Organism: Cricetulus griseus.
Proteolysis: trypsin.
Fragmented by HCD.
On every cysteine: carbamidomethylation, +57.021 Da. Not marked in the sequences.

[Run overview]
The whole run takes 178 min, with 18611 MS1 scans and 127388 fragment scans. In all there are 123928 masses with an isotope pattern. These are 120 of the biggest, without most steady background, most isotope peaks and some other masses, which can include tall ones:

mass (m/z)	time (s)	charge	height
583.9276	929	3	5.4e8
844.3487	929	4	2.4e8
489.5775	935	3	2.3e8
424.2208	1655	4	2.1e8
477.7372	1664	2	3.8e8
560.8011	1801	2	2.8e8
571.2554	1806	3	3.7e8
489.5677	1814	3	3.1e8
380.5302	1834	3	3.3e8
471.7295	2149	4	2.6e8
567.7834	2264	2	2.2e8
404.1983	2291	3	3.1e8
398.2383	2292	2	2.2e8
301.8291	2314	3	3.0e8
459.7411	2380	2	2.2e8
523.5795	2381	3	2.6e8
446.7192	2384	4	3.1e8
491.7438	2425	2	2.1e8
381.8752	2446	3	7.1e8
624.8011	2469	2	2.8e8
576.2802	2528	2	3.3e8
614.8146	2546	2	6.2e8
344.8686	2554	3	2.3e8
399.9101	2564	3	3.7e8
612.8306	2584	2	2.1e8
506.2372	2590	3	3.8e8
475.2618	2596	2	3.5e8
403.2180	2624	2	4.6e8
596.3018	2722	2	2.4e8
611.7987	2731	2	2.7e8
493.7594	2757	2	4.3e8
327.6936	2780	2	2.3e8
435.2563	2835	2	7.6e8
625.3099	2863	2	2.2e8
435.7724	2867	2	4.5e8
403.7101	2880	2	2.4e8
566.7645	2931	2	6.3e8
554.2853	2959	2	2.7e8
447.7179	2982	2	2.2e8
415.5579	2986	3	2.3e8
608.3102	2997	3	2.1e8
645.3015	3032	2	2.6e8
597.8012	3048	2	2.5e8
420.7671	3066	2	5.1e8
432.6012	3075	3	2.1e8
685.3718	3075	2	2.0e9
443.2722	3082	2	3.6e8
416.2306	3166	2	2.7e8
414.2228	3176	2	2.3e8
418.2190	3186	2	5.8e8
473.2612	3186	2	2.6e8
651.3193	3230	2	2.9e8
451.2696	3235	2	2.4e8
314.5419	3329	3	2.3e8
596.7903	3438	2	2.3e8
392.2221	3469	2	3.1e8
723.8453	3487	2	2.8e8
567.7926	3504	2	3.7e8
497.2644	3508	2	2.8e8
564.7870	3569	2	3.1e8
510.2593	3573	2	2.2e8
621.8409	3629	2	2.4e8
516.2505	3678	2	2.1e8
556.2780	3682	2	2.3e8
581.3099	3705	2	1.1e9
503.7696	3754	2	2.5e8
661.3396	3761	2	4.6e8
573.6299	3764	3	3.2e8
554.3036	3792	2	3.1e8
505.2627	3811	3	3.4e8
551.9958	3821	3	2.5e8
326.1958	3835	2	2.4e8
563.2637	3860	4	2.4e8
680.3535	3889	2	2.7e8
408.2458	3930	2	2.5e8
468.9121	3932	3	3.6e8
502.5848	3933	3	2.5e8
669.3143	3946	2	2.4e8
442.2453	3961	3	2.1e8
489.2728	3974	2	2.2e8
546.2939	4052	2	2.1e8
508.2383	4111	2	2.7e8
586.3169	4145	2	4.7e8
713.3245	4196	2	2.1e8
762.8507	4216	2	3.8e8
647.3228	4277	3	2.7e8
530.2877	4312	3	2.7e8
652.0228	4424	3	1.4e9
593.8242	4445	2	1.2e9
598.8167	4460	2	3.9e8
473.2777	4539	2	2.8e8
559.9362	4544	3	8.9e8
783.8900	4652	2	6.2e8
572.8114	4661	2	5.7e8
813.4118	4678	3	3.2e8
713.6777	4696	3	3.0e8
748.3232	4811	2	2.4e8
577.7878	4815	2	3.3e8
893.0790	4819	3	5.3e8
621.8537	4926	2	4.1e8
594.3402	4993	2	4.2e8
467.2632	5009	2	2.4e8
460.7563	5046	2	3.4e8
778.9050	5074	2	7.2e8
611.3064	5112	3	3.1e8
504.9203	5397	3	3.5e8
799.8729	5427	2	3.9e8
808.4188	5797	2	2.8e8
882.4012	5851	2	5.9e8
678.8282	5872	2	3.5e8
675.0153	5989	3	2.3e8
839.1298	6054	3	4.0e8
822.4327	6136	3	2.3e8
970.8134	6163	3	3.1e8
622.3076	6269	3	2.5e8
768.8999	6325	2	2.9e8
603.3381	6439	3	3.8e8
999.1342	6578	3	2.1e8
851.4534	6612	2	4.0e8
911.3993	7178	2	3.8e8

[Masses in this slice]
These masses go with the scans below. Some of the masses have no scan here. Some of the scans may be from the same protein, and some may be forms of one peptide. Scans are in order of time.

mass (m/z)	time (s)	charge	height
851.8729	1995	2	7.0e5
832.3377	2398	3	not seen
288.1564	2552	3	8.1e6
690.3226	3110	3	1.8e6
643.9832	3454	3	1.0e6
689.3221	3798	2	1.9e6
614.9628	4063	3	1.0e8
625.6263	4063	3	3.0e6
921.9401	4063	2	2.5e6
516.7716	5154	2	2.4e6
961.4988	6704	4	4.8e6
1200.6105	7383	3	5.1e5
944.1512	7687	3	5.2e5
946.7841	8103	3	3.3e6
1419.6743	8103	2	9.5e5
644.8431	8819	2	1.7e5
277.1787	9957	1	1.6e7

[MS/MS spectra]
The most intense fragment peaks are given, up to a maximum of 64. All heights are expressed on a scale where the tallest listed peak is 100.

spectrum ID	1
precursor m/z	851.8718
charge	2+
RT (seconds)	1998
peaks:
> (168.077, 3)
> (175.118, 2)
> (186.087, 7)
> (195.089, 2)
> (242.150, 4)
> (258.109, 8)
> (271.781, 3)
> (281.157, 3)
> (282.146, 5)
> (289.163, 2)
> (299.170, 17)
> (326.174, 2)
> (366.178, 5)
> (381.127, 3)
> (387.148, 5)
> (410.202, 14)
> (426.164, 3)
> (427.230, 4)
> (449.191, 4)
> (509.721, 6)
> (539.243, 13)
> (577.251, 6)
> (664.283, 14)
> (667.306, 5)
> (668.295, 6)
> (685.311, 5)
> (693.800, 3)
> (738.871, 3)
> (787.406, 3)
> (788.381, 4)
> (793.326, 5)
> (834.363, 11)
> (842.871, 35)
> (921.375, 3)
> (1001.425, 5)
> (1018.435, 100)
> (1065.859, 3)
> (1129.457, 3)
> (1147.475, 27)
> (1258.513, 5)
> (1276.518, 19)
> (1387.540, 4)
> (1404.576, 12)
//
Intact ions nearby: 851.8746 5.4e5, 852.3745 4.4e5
Ion assignments: 168.077: b2-18, 175.118: y1, 186.087: b2, 242.150: int. LQ, 258.109: int. QE, 281.157: b3-18, 282.146: b3-17, 289.163: y2, 299.170: b3, 387.148: int. QEE, 410.202: b4-17, 427.230: b4, 449.191: y3, 509.721: y8^2, 539.243: b5-17, 577.251: y4, 664.283: y5, 667.306: b6-18, 685.311: b6, 793.326: y6, 842.871: prec-18^2, 921.375: y7, 1018.435: y8, 1129.457: y9-18, 1147.475: y9, 1258.513: y10-18, 1276.518: y10, 1387.540: y11-17, 1404.576: y11
Proposed peptides:
1. QGLQEEPQESQCNR - high, 99%
From: Retinoic acid receptor responder protein 2 (Rarres2, A0A8C2LYC6)

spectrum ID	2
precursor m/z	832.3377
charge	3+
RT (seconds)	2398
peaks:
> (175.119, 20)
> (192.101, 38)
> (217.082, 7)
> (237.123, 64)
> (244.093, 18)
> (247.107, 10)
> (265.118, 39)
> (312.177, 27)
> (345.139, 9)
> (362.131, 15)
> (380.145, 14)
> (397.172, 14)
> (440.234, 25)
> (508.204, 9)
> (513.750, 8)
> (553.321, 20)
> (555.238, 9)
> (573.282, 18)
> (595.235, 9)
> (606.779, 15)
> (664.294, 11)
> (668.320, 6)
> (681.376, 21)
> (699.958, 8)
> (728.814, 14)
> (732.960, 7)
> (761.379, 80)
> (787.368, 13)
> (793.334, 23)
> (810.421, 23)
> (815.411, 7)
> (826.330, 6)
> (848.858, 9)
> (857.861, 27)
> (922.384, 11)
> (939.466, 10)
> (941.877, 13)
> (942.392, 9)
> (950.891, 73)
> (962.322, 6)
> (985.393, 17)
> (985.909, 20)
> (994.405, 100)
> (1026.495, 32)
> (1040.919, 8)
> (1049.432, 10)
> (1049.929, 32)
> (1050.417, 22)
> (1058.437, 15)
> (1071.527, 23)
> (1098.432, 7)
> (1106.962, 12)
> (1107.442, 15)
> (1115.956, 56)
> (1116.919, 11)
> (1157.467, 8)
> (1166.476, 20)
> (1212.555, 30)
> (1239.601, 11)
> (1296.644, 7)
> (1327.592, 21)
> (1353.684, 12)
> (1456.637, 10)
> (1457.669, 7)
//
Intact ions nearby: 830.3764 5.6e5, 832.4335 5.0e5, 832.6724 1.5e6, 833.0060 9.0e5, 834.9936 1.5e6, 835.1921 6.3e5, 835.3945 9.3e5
Ion assignments: 175.119: y1, 217.082: int. TD, 237.123: a2, 244.093: int. DQ, 247.107: b2-18, 265.118: b2, 312.177: y2, 345.139: int. TDQ, 362.131: b3-18, 380.145: b3, 440.234: y3, 508.204: b4, 513.750: y8^2, 553.321: y4, 595.235: b5, 606.779: y10^2, 664.294: y11^2, 681.376: y5, 728.814: y12^2, 793.334: y13^2, 810.421: y6, 826.330: prec-18^3, 848.858: y14-18^2, 857.861: y14^2, 922.384: y15^2, 939.466: y7, 941.877: y16-18^2, 942.392: y16-17^2, 950.891: y16^2, 985.393: y17-18^2, 985.909: y17-17^2, 994.405: y17^2, 1026.495: y8, 1049.432: y18-18^2, 1049.929: y18-17^2, 1058.437: y18^2, 1107.442: y19-17^2, 1115.956: y19^2, 1157.467: y20-18^2, 1166.476: y20^2, 1212.555: y10, 1327.592: y11, 1456.637: y12
Proposed peptides:
1. YTDQSGEEEEDGESEEQLQHR - high, 99%
From: Ubiquinone biosynthesis protein (Coq9, A0A8C2M0P7)

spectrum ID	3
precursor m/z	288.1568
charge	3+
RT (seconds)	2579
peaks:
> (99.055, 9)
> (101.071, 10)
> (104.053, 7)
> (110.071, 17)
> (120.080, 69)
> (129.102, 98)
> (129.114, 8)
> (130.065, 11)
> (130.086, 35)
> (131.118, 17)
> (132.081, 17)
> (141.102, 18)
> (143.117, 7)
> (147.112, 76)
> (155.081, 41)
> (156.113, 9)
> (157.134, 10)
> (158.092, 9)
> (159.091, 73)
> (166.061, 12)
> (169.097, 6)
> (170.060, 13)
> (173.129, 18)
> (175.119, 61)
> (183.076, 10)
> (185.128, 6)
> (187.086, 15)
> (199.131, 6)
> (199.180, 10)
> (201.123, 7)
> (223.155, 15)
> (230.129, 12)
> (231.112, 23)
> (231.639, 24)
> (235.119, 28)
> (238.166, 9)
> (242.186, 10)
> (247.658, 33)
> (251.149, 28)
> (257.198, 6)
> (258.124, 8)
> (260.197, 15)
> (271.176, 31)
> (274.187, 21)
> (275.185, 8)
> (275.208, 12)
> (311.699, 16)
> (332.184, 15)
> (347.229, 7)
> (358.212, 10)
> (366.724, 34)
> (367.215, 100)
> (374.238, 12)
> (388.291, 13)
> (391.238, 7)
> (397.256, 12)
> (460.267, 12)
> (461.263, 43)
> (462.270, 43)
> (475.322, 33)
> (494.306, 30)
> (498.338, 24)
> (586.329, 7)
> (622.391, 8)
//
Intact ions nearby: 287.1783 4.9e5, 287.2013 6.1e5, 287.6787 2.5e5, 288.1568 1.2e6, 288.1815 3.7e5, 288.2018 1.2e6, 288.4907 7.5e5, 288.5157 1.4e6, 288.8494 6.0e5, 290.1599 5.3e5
Ion assignments: none made
Proposed peptides: none found

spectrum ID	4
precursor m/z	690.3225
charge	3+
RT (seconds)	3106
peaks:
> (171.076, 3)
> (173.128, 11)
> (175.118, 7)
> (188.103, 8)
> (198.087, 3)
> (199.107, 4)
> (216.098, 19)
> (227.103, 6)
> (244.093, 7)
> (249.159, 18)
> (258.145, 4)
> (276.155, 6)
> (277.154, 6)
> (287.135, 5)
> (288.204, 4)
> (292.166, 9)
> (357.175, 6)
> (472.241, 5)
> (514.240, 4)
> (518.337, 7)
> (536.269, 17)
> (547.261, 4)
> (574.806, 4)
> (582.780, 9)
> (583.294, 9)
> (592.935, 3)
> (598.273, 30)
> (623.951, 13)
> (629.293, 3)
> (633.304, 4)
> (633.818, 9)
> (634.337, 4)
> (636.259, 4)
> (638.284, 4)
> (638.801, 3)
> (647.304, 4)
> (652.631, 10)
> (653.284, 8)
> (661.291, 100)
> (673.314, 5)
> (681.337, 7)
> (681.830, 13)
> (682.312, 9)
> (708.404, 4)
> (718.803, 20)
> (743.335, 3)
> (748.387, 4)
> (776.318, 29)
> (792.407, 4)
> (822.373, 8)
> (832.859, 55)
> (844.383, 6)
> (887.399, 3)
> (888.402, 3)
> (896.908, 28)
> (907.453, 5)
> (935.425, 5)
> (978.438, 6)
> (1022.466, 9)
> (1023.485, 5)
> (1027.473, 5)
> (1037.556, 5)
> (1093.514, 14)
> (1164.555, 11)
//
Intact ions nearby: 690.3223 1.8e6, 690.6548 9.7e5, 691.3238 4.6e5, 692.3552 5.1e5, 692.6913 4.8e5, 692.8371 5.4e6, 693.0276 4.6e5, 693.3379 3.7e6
Ion assignments: 175.118: y1, 199.107: int. PE-28, 227.103: int. PE, 249.159: a2, 277.154: b2, 292.166: int. YK, 472.241: int. KLDD, 518.337: b4, 598.273: y14^3, 652.631: y15^3, 661.291: y10^2, 718.803: y11^2, 748.387: b6, 776.318: y12^2, 832.859: y13^2, 888.402: y14-17^2, 896.908: y14^2, 978.438: y15^2
Proposed peptides:
1. IYKLDDPSCPRPECYR - fairly high, 90%
From: protein-synthesizing GTPase (Eif2s3, G3HQ45)

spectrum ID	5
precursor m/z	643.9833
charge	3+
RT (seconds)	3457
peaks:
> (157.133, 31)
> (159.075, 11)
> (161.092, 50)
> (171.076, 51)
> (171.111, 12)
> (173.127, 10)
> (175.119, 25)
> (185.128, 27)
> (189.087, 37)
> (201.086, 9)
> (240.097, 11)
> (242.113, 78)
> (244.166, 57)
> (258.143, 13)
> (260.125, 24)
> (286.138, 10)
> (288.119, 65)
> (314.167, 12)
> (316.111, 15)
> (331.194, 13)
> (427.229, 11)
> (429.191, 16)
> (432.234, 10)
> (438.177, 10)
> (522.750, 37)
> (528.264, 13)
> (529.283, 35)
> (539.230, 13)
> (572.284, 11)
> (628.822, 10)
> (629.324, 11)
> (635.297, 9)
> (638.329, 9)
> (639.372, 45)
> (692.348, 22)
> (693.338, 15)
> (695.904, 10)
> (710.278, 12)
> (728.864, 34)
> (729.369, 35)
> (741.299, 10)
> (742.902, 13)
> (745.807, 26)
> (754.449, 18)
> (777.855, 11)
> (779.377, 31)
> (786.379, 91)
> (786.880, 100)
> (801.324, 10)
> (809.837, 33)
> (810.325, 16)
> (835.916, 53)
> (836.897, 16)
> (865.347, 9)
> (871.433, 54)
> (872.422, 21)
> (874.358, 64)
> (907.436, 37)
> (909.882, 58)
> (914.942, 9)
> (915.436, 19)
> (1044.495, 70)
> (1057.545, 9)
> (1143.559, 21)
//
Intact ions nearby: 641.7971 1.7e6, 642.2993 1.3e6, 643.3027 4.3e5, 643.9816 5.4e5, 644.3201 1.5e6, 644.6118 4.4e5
Ion assignments: 159.075: int. SA, 161.092: a2, 171.076: b2-18, 171.111: int. AV, 175.119: y1, 189.087: b2, 201.086: int. AE, 242.113: b3-18, 258.143: int. SAV, 260.125: b3, 286.138: int. AVD, 316.111: int. DAE, 432.234: y3-18, 522.750: y9^2, 572.284: y10^2, 628.822: y11^2, 629.324: y11^2 M+1, 692.348: y6, 693.338: y12^2, 728.864: y13^2, 729.369: y13^2 M+1, 777.855: y14-17^2, 779.377: y7, 786.379: y14^2, 786.880: y14^2 M+1, 835.916: y15^2, 871.433: y16^2, 907.436: y8, 914.942: y17^2, 915.436: y17^2 M+1, 1044.495: y9, 1143.559: y10
Proposed peptides:
1. TSAVDAELVHQSGQGFQR - high, 99%
From: RING-type E3 ubiquitin transferase (Pja2, A0A8C2QFS8)

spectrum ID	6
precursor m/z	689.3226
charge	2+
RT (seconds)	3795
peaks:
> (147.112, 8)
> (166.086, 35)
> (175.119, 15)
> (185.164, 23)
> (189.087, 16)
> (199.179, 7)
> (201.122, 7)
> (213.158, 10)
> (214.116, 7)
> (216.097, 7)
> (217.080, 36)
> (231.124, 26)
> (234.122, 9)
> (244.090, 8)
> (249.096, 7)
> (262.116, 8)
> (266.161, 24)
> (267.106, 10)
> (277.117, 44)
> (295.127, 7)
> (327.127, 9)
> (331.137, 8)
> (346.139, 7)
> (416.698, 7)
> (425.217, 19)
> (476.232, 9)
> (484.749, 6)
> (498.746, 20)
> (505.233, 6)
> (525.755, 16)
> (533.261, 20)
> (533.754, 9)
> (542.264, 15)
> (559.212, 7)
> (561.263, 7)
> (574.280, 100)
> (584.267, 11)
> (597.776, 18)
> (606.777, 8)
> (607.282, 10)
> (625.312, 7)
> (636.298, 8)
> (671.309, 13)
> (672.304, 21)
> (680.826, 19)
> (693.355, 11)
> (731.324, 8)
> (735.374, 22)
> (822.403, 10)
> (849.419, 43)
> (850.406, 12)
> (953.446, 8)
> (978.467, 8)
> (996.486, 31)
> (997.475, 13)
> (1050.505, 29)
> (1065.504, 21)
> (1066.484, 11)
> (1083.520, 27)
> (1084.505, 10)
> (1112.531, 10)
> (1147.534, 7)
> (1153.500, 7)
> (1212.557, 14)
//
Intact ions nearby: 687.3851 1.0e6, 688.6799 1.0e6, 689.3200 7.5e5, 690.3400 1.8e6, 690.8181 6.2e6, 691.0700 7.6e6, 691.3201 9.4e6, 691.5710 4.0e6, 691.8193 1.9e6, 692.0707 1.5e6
Ion assignments: 166.086: y1, 189.087: int. SE-28, 214.116: int. VN, 217.080: int. SE, 234.122: int. NF-28, 262.116: int. NF, 266.161: b2, 277.117: y2-18, 295.127: y2, 416.698: b8-17^2, 425.217: b8^2, 498.746: b9^2, 533.261: b10-18^2, 533.754: b10-17^2, 542.264: b10^2, 584.267: int. PDASVN, 597.776: b11-18^2, 606.777: b11^2, 607.282: b11^2 M+1, 735.374: b7, 849.419: b8, 978.467: b9-18, 996.486: b9, 1065.504: b10-18, 1066.484: b10-17, 1083.520: b10, 1212.557: b11
Proposed peptides:
1. KHPDASVNFSEF - high, 99%
From: High mobility group protein B1 (Hmgb1, A0A9J7FX08)

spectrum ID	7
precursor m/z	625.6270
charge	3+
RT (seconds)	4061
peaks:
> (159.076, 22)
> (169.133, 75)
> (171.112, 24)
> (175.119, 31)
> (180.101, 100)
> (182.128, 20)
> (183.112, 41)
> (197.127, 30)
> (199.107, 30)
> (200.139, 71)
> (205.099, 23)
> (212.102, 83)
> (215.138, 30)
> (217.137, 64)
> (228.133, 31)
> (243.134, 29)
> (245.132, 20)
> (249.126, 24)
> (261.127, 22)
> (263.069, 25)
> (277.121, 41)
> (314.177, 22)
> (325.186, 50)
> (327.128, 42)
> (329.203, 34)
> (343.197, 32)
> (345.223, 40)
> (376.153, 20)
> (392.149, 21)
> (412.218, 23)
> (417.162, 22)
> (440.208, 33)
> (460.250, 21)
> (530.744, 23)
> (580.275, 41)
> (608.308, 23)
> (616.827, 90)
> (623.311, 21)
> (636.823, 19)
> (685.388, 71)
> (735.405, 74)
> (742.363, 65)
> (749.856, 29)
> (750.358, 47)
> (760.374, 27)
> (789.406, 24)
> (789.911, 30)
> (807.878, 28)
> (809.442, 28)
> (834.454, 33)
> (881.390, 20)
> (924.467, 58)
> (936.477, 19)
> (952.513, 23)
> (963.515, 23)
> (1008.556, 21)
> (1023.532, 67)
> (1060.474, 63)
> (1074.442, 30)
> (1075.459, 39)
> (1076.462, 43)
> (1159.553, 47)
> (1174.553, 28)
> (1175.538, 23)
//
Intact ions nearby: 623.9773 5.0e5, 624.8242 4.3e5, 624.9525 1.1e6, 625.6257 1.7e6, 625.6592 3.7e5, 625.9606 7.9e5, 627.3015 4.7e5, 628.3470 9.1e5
Ion assignments: 175.119: y1, 197.127: b2-64, 261.127: b2, 345.223: y3, 376.153: b3, 460.250: y4, 530.744: y9^2, 580.275: y10^2, 623.311: y5, 636.823: y11^2, 742.363: y6-18, 750.358: y13^2, 760.374: y6, 807.878: y14^2, 881.390: y15^2, 1060.474: y9, 1159.553: y10
Proposed peptides:
1. IM(ox)DP(ox)NIVGNEHYDVAR - medium, 70%
From: ATP synthase subunit beta (I79_013474, G3HRN0), if the peptide is right

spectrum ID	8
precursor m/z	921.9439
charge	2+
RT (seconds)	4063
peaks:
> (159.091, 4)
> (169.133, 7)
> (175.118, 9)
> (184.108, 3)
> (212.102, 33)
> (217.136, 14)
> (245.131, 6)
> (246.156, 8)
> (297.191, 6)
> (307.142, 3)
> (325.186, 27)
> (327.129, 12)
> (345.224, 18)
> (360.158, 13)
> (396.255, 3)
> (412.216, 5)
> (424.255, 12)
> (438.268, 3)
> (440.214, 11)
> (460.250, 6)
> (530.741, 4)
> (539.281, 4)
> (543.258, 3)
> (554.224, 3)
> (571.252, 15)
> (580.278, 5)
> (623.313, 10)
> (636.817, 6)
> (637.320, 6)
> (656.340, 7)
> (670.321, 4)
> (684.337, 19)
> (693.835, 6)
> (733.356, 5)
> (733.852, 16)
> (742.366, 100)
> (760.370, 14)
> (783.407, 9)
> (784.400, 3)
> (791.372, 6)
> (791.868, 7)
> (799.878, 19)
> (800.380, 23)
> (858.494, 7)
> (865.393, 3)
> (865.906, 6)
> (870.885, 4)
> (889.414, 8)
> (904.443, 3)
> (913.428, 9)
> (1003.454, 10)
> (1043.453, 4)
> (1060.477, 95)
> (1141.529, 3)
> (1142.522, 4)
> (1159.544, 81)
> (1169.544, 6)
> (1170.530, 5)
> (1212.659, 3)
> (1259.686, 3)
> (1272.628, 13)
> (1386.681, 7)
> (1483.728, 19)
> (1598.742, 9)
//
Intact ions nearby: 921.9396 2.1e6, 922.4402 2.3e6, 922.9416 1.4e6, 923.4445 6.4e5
Ion assignments: 175.118: y1, 184.108: int. PN-28, 212.102: int. PN, 217.136: a2, 245.131: b2, 246.156: y2, 325.186: int. PNI, 327.129: int. DPN, 345.224: y3, 360.158: b3, 424.255: int. PNIV, 440.214: int. DPNI, 460.250: y4, 530.741: y9^2, 543.258: a5, 554.224: b5-17, 571.252: b5, 580.278: y10^2, 623.313: y5, 636.817: y11^2, 637.320: y11^2 M+1, 656.340: a6, 684.337: b6, 693.835: y12^2, 733.356: y13-18^2, 733.852: y13-17^2, 742.366: y13^2, 760.370: y6, 783.407: b7, 791.372: y14-17^2, 791.868: y14-17^2 M+1, 799.878: y14^2, 800.380: y14^2 M+1, 865.393: y15^2, 889.414: y7, 913.428: prec-17^2, 1003.454: y8, 1043.453: y9-17, 1060.477: y9, 1141.529: y10-18, 1142.522: y10-17, 1159.544: y10, 1272.628: y11, 1386.681: y12, 1483.728: y13, 1598.742: y14
Proposed peptides:
1. IMDPNIVGNEHYDVAR - high, 99%
From: ATP synthase subunit beta (I79_013474, G3HRN0)

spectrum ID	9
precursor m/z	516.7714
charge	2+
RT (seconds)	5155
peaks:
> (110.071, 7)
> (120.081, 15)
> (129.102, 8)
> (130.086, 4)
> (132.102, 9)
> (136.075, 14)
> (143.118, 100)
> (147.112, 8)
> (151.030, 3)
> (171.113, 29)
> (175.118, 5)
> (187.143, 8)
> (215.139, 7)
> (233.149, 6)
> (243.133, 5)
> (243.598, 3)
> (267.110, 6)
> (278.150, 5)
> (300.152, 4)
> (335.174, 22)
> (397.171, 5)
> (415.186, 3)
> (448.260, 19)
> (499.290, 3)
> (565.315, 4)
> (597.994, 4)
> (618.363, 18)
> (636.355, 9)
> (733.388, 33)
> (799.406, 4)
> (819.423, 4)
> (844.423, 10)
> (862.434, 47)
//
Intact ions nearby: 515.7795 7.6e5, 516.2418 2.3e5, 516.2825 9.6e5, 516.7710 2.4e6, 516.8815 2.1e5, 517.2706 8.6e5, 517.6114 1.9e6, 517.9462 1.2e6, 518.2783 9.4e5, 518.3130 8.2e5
Ion assignments: 129.102: y1-18, 130.086: y1-17, 143.118: a2, 147.112: y1, 171.113: b2, 215.139: int. LE-28, 243.133: int. LE, 278.150: y2, 300.152: b3, 335.174: y3, 397.171: b4-18, 415.186: b4, 448.260: y4, 618.363: y6, 733.388: y7, 844.423: y8-18, 862.434: y8
Proposed peptides:
1. GLEDGLLGMK - high, 99%
From: peptidylprolyl isomerase (I79_010268, G3HI06)

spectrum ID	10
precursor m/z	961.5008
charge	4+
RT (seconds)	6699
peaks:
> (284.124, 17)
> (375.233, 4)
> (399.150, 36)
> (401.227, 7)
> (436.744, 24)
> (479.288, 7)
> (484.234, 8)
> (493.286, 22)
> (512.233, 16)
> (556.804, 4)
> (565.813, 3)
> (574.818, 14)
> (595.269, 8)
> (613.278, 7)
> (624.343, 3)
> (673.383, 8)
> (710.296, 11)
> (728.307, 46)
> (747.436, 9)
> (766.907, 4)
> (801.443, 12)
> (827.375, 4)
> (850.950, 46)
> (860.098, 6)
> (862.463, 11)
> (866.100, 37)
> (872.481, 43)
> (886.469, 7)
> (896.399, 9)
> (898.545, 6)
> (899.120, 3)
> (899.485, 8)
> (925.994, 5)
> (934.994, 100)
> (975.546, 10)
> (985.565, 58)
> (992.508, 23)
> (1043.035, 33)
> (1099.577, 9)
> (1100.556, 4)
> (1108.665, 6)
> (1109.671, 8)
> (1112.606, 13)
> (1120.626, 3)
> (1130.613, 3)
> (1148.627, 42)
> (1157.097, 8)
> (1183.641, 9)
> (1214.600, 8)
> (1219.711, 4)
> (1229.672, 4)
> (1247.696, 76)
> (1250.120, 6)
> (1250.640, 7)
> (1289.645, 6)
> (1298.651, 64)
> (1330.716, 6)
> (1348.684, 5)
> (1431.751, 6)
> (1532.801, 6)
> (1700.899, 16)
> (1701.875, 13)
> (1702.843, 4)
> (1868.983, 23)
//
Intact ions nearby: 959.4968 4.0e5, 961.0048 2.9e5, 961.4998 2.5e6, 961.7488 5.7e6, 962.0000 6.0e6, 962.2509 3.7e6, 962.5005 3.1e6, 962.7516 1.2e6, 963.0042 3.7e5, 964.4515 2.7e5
Ion assignments: 284.124: int. PAD, 375.233: y3, 399.150: int. PADD, 401.227: b8^2, 436.744: b9^2, 493.286: b10^2, 512.233: int. PADDL, 556.804: y10^2, 565.813: b11-18^2, 574.818: b11^2, 613.278: int. PADDLT, 673.383: b7, 747.436: y7, 766.907: y14^2, 801.443: b8, 850.950: y16^2, 862.463: y8, 866.100: y25^3, 872.481: b9, 886.469: y17^2, 899.120: y26^3, 925.994: y18-18^2, 934.994: y18^2, 975.546: y9, 985.565: b10, 992.508: y19^2, 1043.035: y20^2, 1099.577: y21^2, 1112.606: y10, 1120.626: a11, 1130.613: b11-18, 1148.627: b11, 1157.097: y22^2, 1183.641: y11, 1214.600: y23^2, 1247.696: b12, 1250.120: y24^2, 1289.645: y25-18^2, 1298.651: y25^2, 1330.716: y12, 1431.751: y13, 1532.801: y14, 1700.899: y16, 1868.983: y18
Proposed peptides:
1. KGSITSVQAIYVPADDLTDPAPATTFAHLDATTVLSR - high, 99%
From: ATP synthase subunit beta (I79_013474, G3HRN0)

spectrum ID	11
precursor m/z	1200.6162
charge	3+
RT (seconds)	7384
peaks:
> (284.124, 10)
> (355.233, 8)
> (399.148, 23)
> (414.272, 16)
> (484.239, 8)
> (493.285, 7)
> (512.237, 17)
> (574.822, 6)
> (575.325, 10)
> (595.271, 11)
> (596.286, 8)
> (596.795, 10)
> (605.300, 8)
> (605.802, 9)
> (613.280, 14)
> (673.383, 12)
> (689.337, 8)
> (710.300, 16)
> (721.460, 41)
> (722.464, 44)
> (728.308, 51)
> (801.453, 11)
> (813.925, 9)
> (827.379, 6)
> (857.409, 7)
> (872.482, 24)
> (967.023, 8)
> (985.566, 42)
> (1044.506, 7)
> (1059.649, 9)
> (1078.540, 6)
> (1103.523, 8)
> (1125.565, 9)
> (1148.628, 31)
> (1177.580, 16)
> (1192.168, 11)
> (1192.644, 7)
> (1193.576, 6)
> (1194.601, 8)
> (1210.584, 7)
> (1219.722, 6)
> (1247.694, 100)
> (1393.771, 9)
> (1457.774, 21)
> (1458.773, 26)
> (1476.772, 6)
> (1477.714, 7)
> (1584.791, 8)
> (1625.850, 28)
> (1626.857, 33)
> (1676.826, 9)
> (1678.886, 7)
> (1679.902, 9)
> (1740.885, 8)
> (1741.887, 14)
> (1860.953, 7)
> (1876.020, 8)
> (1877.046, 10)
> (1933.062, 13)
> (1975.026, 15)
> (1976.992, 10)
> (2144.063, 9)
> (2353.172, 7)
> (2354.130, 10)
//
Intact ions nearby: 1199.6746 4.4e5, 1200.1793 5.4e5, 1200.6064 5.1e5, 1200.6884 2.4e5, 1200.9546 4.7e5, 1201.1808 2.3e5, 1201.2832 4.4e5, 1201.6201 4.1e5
Against scan 10, this peptide measures about 243.15 Da lighter. Recurring here: that scan's b7, b8, b9, b10, b10^2, b11, b11^2 and b12. Shifted by that mass: scan 10's y16 to 1457.774 (y14 here), y18 to 1625.850 (y16 here).
Ion assignments: 284.124: int. PAD, 399.148: int. PADD, 493.285: b10^2, 512.237: int. PADDL, 574.822: b11^2, 613.280: int. PADDLT, 673.383: b7, 801.453: b8, 872.482: b9, 985.566: b10, 1148.628: b11, 1194.601: prec-18^3, 1247.694: b12, 1457.774: y14, 1458.773: y14 M+1, 1625.850: y16, 1626.857: y16 M+1, 1676.826: b33-17^2, 1740.885: y17, 1741.887: b17-17, 1975.026: b19, 2353.172: y23
Proposed peptides:
1. KGSITSVQAIYVPADDLTDPAPATTFAHLDATTVL - fairly high, 90%
From: ATP synthase subunit beta (I79_013474, G3HRN0)

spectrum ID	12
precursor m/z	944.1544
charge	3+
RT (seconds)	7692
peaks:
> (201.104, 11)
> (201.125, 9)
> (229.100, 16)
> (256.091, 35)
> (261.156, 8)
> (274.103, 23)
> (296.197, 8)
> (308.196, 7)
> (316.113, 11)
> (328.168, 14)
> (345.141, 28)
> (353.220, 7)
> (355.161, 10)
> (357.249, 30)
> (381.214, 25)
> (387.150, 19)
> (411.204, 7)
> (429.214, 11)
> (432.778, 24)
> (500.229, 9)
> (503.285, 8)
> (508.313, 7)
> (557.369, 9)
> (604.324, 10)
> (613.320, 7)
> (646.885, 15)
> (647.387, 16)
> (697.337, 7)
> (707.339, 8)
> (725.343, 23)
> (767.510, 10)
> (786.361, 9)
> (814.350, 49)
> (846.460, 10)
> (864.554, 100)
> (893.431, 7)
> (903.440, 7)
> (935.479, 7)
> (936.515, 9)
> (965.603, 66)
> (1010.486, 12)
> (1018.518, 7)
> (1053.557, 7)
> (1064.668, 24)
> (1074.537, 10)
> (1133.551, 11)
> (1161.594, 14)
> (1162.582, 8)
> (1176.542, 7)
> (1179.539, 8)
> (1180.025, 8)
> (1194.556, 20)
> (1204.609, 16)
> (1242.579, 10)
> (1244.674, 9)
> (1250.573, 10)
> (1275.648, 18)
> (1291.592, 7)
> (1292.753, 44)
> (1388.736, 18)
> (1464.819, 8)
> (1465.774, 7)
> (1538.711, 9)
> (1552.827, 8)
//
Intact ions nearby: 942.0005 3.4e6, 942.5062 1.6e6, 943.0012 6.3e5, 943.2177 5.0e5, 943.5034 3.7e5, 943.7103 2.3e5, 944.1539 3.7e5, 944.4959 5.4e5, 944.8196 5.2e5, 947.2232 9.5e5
Ion assignments: 201.104: int. PM-28, 229.100: int. PM, 256.091: b3-18, 274.103: b3, 308.196: int. PPI, 328.168: int. PMV, 345.141: b4, 355.161: int. PAAD, 357.249: y3, 381.214: int. PSPV, 429.214: int. PMVT, 432.778: y8^2, 508.313: int. PPISL, 557.369: y5, 646.885: y12^2, 647.387: y12^2 M+1, 707.339: b8-18, 725.343: b8, 767.510: y7, 864.554: y8, 893.431: b10, 965.603: y9, 1053.557: y21^2, 1064.668: y10, 1292.753: y12, 1464.819: y14, 1538.711: b17
Proposed peptides:
1. DSAAPSPVPAADSLSGDPMVTPPISLPLK - fairly high, 90%
From: peptidylprolyl isomerase (I79_010268, G3HI06)
Probably co-isolated: LSIMTSENHLNNSDKDVDEVDAALSDLEITLEGGK, 4+, precursor 943.95. Ions: 201.125: b2, 261.156: y3, 503.285: y5, 846.460: y8, 1161.594: y11

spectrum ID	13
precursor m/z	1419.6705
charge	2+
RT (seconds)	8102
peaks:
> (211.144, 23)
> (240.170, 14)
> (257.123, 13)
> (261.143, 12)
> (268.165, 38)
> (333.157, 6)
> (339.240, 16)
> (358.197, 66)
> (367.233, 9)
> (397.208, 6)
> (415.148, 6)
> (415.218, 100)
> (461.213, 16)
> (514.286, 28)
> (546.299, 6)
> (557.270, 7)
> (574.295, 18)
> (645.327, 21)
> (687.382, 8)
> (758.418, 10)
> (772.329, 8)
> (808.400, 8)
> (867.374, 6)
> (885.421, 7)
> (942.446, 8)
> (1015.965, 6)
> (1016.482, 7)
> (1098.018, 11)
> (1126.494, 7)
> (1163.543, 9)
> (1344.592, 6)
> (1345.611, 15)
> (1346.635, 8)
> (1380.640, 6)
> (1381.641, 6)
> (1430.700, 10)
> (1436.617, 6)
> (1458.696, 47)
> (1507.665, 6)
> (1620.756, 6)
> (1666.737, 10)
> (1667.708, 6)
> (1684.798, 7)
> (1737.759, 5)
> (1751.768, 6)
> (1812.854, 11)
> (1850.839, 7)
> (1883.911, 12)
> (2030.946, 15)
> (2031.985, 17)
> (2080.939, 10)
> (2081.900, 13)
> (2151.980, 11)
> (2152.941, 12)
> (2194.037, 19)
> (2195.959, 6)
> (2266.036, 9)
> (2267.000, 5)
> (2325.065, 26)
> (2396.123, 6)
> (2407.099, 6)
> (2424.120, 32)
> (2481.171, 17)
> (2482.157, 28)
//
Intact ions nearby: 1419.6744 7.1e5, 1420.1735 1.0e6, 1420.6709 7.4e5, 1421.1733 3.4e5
Ion assignments: 211.144: int. LP, 257.123: int. QQ, 261.143: y2, 268.165: int. GPI, 333.157: b3, 358.197: y3, 367.233: int. VGPI, 397.208: y4-18, 415.218: y4, 461.213: b4, 514.286: y5, 546.299: a5, 557.270: b5-17, 574.295: b5, 645.327: y6, 687.382: b6, 758.418: b7, 808.400: y7, 942.446: b17^2, 1015.965: b18^2, 1345.611: b12, 1380.640: y12, 1381.641: y12 M+1, 1430.700: a13, 1458.696: b13, 1684.798: b15, 1812.854: b16, 1883.911: b17, 2030.946: b18, 2080.939: y18, 2151.980: y19, 2194.037: b19, 2325.065: b20, 2396.123: a21, 2407.099: b21-17, 2424.120: b21, 2481.171: b22, 2482.157: b22 M+1
Proposed peptides:
1. GFQQILAGDYDHLPEQAFYMVGPIE - high, 99%
From: ATP synthase subunit beta (I79_013474, G3HRN0)

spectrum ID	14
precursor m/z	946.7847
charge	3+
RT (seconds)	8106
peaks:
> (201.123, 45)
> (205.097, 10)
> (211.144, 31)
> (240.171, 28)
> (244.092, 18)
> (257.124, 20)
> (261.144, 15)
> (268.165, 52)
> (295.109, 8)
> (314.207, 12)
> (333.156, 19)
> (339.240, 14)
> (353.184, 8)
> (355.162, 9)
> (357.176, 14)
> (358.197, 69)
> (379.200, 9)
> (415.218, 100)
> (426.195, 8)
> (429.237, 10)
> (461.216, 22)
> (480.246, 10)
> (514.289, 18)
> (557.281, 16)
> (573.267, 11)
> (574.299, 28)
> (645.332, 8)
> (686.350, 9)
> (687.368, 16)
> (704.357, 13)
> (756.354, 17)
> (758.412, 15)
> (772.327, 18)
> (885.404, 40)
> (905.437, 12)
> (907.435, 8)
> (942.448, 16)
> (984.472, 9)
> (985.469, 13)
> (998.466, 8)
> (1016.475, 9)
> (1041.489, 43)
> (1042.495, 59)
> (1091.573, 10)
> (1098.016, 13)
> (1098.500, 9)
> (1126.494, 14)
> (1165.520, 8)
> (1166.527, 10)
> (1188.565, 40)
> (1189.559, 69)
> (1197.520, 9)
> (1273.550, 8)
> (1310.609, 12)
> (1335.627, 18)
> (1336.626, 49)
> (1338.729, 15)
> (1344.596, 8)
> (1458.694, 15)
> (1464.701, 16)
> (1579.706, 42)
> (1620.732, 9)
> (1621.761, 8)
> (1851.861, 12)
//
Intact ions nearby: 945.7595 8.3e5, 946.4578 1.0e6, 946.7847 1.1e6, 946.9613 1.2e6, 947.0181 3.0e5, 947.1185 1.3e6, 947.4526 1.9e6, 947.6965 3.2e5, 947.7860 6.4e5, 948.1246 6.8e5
The same neutral mass as scan 13, at another charge and at about the same time. Shared peaks include that scan's b7, b13, b17^2, y2, y3, y4, y5 and y6.
Ion assignments: 205.097: b2, 244.092: int. AGD, 261.144: y2, 268.165: int. GPI, 333.156: b3, 355.162: int. PEQ, 357.176: int. LAGD, 358.197: y3, 415.218: y4, 426.195: int. PEQA, 461.216: b4, 514.289: y5, 573.267: int. PEQAF, 574.299: b5, 645.332: y6, 758.412: b7, 942.448: b17^2, 1189.559: y21^2, 1458.694: b13
Proposed peptides:
1. GFQQILAGDYDHLPEQAFYMVGPIE - high, 99%
From: ATP synthase subunit beta (I79_013474, G3HRN0)

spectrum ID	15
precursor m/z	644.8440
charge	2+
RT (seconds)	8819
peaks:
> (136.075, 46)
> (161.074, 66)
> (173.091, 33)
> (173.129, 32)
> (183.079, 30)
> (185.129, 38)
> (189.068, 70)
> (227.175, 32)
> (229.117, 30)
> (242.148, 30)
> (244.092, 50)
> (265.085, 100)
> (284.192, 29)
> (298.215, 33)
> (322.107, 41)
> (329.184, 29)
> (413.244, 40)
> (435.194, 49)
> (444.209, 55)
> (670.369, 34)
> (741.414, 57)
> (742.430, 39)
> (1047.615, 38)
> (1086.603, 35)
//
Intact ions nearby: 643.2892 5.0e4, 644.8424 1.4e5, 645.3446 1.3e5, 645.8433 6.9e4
Ion assignments: 173.129: a2, 265.085: y2, 298.215: int. IIA, 322.107: y3, 329.184: b3, 435.194: y4, 444.209: b4, 741.414: b7
Proposed peptides:
1. SLQDIIAILGMD - high, 99%
From: ATP synthase subunit beta (I79_013474, G3HRN0)

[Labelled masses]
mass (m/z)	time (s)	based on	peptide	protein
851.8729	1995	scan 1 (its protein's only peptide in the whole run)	QGLQEEPQESQCNR	Rarres2 (rests on one peptide)
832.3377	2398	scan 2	YTDQSGEEEEDGESEEQLQHR	Coq9
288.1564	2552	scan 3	not assigned	-
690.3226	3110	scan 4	IYKLDDPSCPRPECYR	Eif2s3
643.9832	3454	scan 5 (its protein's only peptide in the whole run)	TSAVDAELVHQSGQGFQR	Pja2 (rests on one peptide)
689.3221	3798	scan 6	KHPDASVNFSEF	Hmgb1
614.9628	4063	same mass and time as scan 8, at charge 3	IMDPNIVGNEHYDVAR	ATP synthase subunit beta (G3HRN0)
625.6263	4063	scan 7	IM(ox)DP(ox)NIVGNEHYDVAR (uncertain)	ATP synthase subunit beta (G3HRN0), if the peptide is right
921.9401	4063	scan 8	IMDPNIVGNEHYDVAR	ATP synthase subunit beta (G3HRN0)
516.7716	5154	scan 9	GLEDGLLGMK	peptidylprolyl isomerase (G3HI06)
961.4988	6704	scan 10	KGSITSVQAIYVPADDLTDPAPATTFAHLDATTVLSR	ATP synthase subunit beta (G3HRN0)
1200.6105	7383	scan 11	KGSITSVQAIYVPADDLTDPAPATTFAHLDATTVL	ATP synthase subunit beta (G3HRN0)
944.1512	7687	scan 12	DSAAPSPVPAADSLSGDPMVTPPISLPLK	peptidylprolyl isomerase (G3HI06)
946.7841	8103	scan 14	GFQQILAGDYDHLPEQAFYMVGPIE	ATP synthase subunit beta (G3HRN0)
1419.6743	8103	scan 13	GFQQILAGDYDHLPEQAFYMVGPIE	ATP synthase subunit beta (G3HRN0)
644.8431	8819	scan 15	SLQDIIAILGMD	ATP synthase subunit beta (G3HRN0)
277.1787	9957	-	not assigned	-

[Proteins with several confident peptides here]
- Scans 8, 10, 11, 13, 14 and 15: 5 peptides of ATP synthase subunit beta (I79_013474, G3HRN0). These scans cover residues 356-392, 412-427, 438-449 and 495-519 of its 534 residues. Scan 7 may belong here too.
- Scans 9 and 12: 2 peptides of peptidylprolyl isomerase (I79_010268, G3HI06). These scans cover residues 209-218 and 275-303 of its 1225 residues.